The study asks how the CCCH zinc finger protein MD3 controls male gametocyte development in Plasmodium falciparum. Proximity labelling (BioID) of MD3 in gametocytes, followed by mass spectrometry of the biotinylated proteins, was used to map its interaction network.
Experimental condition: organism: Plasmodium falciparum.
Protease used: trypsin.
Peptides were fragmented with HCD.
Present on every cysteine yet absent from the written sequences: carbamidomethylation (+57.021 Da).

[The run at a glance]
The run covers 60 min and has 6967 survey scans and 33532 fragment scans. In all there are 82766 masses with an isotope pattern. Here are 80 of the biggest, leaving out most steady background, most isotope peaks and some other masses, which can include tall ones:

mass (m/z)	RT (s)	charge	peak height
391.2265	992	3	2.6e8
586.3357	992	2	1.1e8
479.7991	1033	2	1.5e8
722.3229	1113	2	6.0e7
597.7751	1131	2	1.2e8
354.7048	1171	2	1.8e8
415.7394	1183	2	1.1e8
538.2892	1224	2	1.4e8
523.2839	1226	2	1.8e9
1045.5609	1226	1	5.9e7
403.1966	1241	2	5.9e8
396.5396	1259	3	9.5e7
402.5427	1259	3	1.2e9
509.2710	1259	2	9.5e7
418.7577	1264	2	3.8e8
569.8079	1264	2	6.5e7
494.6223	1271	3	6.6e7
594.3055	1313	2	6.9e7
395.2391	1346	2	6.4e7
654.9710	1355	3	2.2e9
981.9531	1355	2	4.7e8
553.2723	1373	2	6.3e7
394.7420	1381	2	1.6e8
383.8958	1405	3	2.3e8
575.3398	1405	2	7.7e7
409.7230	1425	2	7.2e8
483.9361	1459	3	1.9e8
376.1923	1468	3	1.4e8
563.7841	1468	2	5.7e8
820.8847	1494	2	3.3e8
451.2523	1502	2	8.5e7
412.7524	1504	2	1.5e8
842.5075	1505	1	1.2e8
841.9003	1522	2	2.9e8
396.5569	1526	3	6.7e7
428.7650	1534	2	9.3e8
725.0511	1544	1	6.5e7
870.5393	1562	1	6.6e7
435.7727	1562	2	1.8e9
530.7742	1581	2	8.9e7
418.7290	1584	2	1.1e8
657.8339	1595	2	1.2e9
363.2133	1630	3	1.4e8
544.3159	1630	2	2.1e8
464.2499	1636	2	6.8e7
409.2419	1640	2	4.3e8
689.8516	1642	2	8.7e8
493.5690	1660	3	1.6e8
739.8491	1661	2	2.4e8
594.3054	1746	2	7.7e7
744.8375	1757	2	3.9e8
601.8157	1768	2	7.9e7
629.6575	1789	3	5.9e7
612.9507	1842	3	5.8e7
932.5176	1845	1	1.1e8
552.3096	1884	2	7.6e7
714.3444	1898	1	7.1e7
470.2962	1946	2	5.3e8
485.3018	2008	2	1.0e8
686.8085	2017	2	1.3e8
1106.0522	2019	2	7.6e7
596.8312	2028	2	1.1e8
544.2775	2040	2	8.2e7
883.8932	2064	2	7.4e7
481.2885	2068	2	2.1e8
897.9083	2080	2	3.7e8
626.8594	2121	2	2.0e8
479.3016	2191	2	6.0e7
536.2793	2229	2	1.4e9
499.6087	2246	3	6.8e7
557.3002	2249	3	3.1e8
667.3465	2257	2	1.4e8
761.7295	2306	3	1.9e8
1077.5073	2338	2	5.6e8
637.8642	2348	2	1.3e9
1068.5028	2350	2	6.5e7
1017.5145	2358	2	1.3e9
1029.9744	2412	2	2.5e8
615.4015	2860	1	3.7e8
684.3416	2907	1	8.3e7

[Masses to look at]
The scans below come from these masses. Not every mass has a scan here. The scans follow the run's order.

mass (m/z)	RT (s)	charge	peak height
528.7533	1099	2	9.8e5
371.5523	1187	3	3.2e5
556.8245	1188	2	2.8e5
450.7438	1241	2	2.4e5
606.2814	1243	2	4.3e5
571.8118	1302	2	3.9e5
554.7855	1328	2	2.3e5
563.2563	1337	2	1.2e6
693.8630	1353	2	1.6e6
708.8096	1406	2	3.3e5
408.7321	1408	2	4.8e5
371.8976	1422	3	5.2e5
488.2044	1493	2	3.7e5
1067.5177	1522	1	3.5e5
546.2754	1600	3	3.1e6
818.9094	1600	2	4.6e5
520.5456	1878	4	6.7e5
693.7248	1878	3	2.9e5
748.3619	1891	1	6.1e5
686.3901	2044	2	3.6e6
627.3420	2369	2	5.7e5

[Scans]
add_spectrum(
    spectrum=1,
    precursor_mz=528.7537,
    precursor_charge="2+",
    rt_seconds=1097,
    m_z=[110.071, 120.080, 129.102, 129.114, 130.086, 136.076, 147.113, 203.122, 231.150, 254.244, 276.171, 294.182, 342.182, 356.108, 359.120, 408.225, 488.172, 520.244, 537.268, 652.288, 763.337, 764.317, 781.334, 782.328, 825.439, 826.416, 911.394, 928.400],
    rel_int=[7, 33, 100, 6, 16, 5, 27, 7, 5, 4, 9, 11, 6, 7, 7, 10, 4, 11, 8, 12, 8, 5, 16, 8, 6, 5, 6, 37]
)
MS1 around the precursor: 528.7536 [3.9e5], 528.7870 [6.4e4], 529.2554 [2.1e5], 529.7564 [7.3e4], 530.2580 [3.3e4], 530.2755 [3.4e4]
Best hit: KFEDENFK
Confidence: secure, 99%
Other contenders: none close
Annotated peaks: 147.113 y1+; 294.182 y2+; 408.225 y3+; 537.268 y4+; 652.288 y5+; 781.334 y6+; 928.400 y7+; 276.171 b2+; 520.244 b4+; 763.337 b6+; 129.102 y1-H2O+; 130.086 y1-NH3+; 764.317 y6-NH3+; 911.394 y7-NH3+; 359.120 internal DEN; 120.080 imm. F

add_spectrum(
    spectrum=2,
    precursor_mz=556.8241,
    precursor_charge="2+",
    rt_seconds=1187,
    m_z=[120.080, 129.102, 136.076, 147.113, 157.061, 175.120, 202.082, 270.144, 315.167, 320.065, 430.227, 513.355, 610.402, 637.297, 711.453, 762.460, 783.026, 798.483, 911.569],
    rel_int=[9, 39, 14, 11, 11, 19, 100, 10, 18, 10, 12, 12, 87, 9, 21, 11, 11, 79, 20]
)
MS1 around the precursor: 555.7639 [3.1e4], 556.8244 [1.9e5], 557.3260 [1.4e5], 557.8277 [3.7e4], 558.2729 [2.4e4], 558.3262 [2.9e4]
Best hit: SNLSTPPLKR
Confidence: secure, 99%
Other contenders: none close
Annotated peaks: 175.120 y1+; 513.355 y4+; 610.402 y5+; 711.453 y6+; 798.483 y7+; 911.569 y8+; 202.082 b2+; 315.167 b3+

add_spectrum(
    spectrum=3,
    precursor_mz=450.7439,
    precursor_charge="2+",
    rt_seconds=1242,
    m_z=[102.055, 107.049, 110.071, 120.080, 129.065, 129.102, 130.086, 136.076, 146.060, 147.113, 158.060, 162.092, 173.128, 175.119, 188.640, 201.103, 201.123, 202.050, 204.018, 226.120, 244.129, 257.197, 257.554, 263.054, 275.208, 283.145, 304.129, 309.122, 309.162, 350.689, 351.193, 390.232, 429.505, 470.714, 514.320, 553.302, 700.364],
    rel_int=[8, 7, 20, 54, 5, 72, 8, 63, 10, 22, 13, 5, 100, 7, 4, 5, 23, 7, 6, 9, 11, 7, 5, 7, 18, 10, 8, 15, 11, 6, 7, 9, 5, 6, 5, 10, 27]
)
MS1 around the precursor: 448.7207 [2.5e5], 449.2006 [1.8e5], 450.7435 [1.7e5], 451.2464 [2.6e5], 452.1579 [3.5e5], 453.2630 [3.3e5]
Best hit: SLFYDKK
Confidence: secure, 99%
Other contenders: none close
Annotated peaks: 147.113 y1+; 275.208 y2+; 390.232 y3+; 553.302 y4+; 700.364 y5+; 350.689 y5++; 201.123 b2+; 129.102 y1-H2O+; 130.086 y1-NH3+; 257.197 y2-H2O+; 173.128 a2+; 244.129 internal DK; 120.080 imm. F; 136.076 imm. Y

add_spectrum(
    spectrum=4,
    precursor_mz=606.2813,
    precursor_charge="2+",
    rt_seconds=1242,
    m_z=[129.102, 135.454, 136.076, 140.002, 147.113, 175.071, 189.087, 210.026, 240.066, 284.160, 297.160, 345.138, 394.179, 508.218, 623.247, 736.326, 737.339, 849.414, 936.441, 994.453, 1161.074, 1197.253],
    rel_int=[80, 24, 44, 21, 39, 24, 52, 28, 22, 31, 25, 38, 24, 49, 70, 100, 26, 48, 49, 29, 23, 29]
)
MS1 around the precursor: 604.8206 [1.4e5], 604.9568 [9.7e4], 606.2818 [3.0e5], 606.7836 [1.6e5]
Best hit: SSTSLLDNCSK
Confidence: secure, 99%
Other contenders: none close
Annotated peaks: 147.113 y1+; 394.179 y3+; 508.218 y4+; 623.247 y5+; 736.326 y6+; 849.414 y7+; 936.441 y8+; 175.071 b2+; 129.102 y1-H2O+; 345.138 b4-H2O+; 189.087 internal ST

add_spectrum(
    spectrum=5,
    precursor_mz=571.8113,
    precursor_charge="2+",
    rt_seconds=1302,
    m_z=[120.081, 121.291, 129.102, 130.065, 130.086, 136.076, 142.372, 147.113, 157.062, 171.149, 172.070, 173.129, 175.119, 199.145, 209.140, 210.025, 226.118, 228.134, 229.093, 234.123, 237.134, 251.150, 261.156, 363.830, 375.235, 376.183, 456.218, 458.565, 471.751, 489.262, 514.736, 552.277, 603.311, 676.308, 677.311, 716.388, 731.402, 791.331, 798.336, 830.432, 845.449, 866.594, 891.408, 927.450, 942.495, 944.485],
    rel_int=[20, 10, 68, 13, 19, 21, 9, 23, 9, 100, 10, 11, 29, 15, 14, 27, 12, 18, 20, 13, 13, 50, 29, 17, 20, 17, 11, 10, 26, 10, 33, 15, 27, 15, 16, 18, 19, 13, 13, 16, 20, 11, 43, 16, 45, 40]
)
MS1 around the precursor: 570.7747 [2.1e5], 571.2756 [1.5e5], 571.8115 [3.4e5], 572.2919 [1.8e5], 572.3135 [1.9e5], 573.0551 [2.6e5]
Best hit: VVNNLNIDNK
Confidence: secure, 99%
Other contenders: none close
Annotated peaks: 147.113 y1+; 261.156 y2+; 376.183 y3+; 489.262 y4+; 603.311 y5+; 716.388 y6+; 830.432 y7+; 944.485 y8+; 199.145 b2+; 129.102 y1-H2O+; 130.086 y1-NH3+; 927.450 y8-NH3+; 171.149 a2+; 456.218 internal NNLN
Apparently also in the isolation window: SNPNNEISLR, 2+, precursor 572.29. Ions: 175.119 y1+; 375.235 y3+; 731.402 y6+; 845.449 y7+; 942.495 y8+

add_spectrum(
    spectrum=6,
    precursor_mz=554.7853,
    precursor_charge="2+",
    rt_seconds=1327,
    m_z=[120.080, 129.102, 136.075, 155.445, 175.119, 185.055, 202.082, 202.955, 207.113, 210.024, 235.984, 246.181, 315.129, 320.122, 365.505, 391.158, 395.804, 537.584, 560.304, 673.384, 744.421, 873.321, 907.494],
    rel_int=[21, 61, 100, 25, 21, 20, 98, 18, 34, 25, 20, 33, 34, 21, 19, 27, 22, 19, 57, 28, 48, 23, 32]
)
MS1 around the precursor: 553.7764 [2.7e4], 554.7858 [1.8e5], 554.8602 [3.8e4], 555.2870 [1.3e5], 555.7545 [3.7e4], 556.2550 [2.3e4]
Best hit: SNYAIAQDVK
Confidence: secure, 99%
Other contenders: none close
Annotated peaks: 246.181 y2+; 560.304 y5+; 673.384 y6+; 744.421 y7+; 907.494 y8+; 202.082 b2+; 129.102 y1-H2O+; 185.055 b2-NH3+; 315.129 internal AQD; 136.075 imm. Y

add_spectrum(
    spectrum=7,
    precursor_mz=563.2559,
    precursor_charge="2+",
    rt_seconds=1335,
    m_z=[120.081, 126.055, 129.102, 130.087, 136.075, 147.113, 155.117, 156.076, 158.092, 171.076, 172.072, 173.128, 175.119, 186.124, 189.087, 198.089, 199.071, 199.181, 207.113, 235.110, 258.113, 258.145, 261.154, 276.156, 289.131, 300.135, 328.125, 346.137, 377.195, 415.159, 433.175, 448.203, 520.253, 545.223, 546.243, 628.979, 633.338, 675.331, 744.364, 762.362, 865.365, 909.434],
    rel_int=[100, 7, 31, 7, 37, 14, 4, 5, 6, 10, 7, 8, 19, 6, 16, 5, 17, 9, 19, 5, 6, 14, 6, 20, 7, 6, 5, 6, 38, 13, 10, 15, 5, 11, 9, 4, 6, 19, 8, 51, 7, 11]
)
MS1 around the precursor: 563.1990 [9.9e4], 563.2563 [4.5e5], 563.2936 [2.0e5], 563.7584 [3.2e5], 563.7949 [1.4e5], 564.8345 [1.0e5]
Best hit: ESFSINGDEK
Confidence: secure, 99%
Other contenders: none close
Annotated peaks: 147.113 y1+; 276.156 y2+; 448.203 y4+; 675.331 y6+; 762.362 y7+; 909.434 y8+; 129.102 y1-H2O+; 130.087 y1-NH3+; 258.145 y2-H2O+; 545.223 y5-NH3+; 199.071 b2-H2O+; 346.137 b3-H2O+; 433.175 b4-H2O+; 189.087 a2+; 172.072 internal NG; 207.113 internal SF-CO; 235.110 internal SF; 120.081 imm. F

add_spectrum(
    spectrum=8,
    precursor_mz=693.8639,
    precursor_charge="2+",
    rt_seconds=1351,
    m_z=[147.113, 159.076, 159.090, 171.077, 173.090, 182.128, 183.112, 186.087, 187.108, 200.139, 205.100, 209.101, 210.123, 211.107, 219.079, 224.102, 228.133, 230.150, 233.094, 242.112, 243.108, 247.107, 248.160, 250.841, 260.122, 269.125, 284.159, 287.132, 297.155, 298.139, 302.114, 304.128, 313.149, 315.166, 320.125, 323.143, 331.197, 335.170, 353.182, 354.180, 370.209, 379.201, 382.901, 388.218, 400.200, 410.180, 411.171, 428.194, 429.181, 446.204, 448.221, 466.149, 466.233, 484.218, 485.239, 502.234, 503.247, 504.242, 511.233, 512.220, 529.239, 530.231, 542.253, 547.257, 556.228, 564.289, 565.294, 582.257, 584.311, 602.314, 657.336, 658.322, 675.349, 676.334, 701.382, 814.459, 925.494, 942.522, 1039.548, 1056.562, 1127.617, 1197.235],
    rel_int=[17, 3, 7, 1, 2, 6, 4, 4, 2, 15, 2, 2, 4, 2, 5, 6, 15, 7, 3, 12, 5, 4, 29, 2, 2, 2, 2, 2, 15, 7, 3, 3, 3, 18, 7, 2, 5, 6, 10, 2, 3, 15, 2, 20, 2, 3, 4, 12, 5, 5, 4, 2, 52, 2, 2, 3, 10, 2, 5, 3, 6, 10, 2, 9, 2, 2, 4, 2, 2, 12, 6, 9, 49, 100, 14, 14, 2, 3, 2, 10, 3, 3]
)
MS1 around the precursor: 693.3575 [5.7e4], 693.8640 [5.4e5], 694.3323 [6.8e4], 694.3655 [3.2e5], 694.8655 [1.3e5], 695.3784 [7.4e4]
Best hit: ASTANQLVVDGPSK
Confidence: secure, 99%
Other contenders: none close
Annotated peaks: 147.113 y1+; 331.197 y3+; 388.218 y4+; 503.247 y5+; 602.314 y6+; 701.382 y7+; 814.459 y8+; 942.522 y9+; 1056.562 y10+; 1127.617 y11+; 159.076 b2+; 260.122 b3+; 370.209 y4-H2O+; 485.239 y5-H2O+; 925.494 y9-NH3+; 1039.548 y10-NH3+; 242.112 b3-H2O+; 313.149 b4-H2O+; 556.228 b6-NH3+

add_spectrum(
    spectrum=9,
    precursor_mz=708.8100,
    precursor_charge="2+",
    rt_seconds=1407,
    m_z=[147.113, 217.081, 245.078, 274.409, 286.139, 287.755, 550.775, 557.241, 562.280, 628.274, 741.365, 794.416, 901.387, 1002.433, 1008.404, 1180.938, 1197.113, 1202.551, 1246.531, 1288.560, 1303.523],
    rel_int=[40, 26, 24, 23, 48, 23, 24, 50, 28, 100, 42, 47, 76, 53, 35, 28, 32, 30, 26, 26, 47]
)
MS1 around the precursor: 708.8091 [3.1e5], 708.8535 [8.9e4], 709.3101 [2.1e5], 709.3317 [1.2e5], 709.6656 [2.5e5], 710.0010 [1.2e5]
Best hit: no reliable match

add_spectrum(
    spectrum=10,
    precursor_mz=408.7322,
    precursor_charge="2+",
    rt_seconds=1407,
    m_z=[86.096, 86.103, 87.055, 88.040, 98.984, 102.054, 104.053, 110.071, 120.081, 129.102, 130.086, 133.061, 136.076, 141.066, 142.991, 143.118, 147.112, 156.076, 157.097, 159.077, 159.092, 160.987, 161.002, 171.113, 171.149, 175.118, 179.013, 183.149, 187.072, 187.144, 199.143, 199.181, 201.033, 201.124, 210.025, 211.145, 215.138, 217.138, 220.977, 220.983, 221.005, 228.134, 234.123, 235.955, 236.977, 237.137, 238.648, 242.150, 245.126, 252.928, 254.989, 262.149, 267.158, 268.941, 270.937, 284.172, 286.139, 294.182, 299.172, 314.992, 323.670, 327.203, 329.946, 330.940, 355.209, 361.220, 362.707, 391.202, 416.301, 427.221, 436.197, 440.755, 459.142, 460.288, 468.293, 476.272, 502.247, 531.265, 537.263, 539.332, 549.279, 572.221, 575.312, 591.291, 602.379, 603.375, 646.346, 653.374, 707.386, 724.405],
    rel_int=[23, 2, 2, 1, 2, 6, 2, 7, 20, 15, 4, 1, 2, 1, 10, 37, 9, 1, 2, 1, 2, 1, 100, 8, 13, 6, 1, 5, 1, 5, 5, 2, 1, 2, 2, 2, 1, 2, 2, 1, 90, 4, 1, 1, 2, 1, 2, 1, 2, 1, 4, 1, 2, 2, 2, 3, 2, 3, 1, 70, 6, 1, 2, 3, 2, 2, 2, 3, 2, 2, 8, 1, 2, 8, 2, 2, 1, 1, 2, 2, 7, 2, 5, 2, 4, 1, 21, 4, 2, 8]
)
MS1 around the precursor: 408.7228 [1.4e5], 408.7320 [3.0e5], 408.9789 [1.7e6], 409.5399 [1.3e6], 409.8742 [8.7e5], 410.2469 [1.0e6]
Best hit: GIADVVSR
Confidence: secure, 98%
Other contenders: none close
Annotated peaks: 175.118 y1+; 262.149 y2+; 361.220 y3+; 460.288 y4+; 575.312 y5+; 646.346 y6+; 171.113 b2+; 242.150 b3+; 245.126 y2-NH3+; 143.118 a2+; 86.096 imm. L/I; 88.040 imm. D

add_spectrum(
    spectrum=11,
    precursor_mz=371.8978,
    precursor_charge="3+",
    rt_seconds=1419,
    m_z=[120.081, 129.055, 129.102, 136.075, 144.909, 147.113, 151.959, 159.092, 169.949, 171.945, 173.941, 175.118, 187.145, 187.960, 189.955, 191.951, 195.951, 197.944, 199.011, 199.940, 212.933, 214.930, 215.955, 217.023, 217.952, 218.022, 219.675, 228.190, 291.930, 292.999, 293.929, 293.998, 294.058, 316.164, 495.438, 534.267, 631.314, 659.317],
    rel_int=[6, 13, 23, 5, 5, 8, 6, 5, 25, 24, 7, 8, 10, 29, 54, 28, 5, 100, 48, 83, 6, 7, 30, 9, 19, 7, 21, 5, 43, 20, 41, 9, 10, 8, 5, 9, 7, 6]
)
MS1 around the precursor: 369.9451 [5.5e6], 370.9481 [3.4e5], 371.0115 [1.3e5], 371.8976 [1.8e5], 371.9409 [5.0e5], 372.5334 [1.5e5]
Best hit: KKLLPSNWK
Confidence: probable, 90%
Other contenders: none close
Annotated peaks: 147.113 y1+; 534.267 y4+; 631.314 y5+; 316.164 y5++; 129.102 b2++; 159.092 imm. W

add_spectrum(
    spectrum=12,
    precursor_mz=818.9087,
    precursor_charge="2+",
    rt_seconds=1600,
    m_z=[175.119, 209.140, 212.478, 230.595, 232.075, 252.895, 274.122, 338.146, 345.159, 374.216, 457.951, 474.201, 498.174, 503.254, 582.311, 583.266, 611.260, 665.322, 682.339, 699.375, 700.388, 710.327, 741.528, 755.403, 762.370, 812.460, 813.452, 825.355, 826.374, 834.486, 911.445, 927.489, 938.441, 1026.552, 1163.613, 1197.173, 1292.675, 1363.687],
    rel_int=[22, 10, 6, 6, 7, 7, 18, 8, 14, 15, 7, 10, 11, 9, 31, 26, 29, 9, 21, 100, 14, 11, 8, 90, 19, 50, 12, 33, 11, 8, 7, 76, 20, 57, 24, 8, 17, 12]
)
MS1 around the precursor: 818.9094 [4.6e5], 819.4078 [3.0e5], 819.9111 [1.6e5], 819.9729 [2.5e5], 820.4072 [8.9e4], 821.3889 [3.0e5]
Best hit: ICAEHVDIPVEAQR
Confidence: secure, 99%
Other contenders: none close
Annotated peaks: 175.119 y1+; 374.216 y3+; 503.254 y4+; 699.375 y6+; 812.460 y7+; 927.489 y8+; 1026.552 y9+; 1163.613 y10+; 582.311 y10++; 1292.675 y11+; 1363.687 y12+; 762.370 y13++; 274.122 b2+; 345.159 b3+; 474.201 b4+; 611.260 b5+; 710.327 b6+; 825.355 b7+; 938.441 b8+; 583.266 a5+; 232.075 internal CA; 338.146 internal AEH; 498.174 internal CAEH

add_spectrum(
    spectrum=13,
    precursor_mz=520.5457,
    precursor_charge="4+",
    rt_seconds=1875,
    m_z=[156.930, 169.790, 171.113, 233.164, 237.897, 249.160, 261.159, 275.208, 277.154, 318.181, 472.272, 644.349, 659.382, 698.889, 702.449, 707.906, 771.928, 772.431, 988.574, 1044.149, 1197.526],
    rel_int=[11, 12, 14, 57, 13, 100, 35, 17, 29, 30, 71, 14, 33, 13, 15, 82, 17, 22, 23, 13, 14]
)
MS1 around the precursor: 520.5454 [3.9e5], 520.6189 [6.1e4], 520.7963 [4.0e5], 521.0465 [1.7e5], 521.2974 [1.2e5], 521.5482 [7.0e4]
Best hit: YIFLGAPGSGKGTQSLNLKK
Confidence: probable, 90%
Other contenders: none close
Annotated peaks: 275.208 y2+; 702.449 y6+; 988.574 y9+; 659.382 y13++; 707.906 y14++; 472.272 y14+++; 771.928 y16++; 277.154 b2+; 698.889 y14-H2O++; 249.160 a2+; 171.113 internal LG; 233.164 internal IF-CO; 261.159 internal IF; 318.181 internal FLG; 772.431 y16++ 13C

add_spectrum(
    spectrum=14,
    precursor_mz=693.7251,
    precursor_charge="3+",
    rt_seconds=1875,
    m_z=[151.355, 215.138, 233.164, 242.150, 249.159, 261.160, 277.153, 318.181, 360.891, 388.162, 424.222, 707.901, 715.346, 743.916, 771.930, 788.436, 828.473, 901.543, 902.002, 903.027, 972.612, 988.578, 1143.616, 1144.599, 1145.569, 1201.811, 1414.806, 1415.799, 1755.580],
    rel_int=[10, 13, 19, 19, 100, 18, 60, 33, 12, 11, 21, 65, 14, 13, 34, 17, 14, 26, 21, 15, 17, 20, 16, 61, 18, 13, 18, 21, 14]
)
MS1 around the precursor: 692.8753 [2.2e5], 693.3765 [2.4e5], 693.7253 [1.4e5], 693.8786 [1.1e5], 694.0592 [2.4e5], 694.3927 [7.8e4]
The same neutral mass as scan 13, at another charge and at about the same time. Recurring here: that scan's b2+, y9+, y14++ and y16++.
Best hit: YIFLGAPGSGKGTQSLNLKK
Confidence: probable, 90%
Other contenders: none close
Annotated peaks: 988.578 y9+; 1414.806 y14+; 707.901 y14++; 771.930 y16++; 828.473 y17++; 902.002 y18++; 277.153 b2+; 424.222 b3+; 249.159 a2+; 233.164 internal IF-CO; 242.150 internal LGA; 261.160 internal IF; 318.181 internal FLG; 1415.799 y14+ 13C

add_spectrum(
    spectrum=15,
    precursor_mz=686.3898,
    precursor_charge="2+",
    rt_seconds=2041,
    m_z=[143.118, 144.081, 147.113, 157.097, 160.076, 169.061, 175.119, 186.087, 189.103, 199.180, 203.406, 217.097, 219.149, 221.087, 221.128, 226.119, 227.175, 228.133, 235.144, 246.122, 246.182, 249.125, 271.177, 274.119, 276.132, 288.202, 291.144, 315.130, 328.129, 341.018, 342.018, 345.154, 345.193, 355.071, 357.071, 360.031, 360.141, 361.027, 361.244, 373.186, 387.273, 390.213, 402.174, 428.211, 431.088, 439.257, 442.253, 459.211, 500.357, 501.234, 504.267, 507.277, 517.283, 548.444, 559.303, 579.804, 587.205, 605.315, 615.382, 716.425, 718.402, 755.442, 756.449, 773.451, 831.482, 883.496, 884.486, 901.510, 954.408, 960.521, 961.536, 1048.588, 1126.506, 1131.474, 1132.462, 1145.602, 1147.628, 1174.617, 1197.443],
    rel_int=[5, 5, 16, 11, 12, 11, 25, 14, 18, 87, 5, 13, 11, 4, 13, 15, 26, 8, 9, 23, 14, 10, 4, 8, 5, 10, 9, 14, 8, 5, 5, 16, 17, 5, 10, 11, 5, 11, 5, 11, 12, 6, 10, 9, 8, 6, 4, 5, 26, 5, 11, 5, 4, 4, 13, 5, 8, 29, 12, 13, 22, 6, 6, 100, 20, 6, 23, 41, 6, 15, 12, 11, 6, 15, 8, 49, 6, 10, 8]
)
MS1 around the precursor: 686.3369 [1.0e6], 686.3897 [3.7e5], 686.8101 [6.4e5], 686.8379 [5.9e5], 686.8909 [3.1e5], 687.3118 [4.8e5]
Best hit: LIGQEIITEEVK
Confidence: secure, 99%
Other contenders: none close
Annotated peaks: 147.113 y1+; 246.182 y2+; 504.267 y4+; 605.315 y5+; 718.402 y6+; 831.482 y7+; 960.521 y8+; 1145.602 y10+; 227.175 b2+; 199.180 a2+; 315.130 internal GQE; 360.141 internal TEE; 428.211 internal IGQE; 459.211 internal TEEV

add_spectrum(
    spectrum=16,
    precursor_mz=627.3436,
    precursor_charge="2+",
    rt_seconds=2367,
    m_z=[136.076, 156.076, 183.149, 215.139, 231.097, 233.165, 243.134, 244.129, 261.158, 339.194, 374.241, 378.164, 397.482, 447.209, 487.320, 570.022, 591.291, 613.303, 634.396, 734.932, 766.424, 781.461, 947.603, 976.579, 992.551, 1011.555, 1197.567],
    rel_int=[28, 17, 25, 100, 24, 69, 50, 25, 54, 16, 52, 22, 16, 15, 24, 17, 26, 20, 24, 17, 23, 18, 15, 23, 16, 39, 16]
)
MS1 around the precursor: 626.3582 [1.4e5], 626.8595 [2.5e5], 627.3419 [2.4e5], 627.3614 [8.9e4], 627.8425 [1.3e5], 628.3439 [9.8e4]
Best hit: LETEFFILNK
Confidence: secure, 99%
Other contenders: none close
Annotated peaks: 261.158 y2+; 374.241 y3+; 487.320 y4+; 634.396 y5+; 781.461 y6+; 1011.555 y8+; 243.134 b2+; 244.129 y2-NH3+; 215.139 a2+; 231.097 internal ET

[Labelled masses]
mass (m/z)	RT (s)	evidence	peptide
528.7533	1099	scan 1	KFEDENFK
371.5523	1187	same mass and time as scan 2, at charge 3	SNLSTPPLKR
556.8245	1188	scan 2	SNLSTPPLKR
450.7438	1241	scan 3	SLFYDKK
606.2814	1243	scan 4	SSTSLLDNCSK
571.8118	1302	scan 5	VVNNLNIDNK
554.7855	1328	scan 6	SNYAIAQDVK
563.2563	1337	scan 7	ESFSINGDEK
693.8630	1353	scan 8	ASTANQLVVDGPSK
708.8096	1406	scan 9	not assigned
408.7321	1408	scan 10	GIADVVSR
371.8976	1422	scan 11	KKLLPSNWK
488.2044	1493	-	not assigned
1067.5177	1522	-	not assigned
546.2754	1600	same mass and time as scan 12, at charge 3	ICAEHVDIPVEAQR
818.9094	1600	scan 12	ICAEHVDIPVEAQR
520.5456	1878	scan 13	YIFLGAPGSGKGTQSLNLKK
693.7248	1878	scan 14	YIFLGAPGSGKGTQSLNLKK
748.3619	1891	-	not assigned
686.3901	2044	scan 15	LIGQEIITEEVK
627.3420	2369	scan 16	LETEFFILNK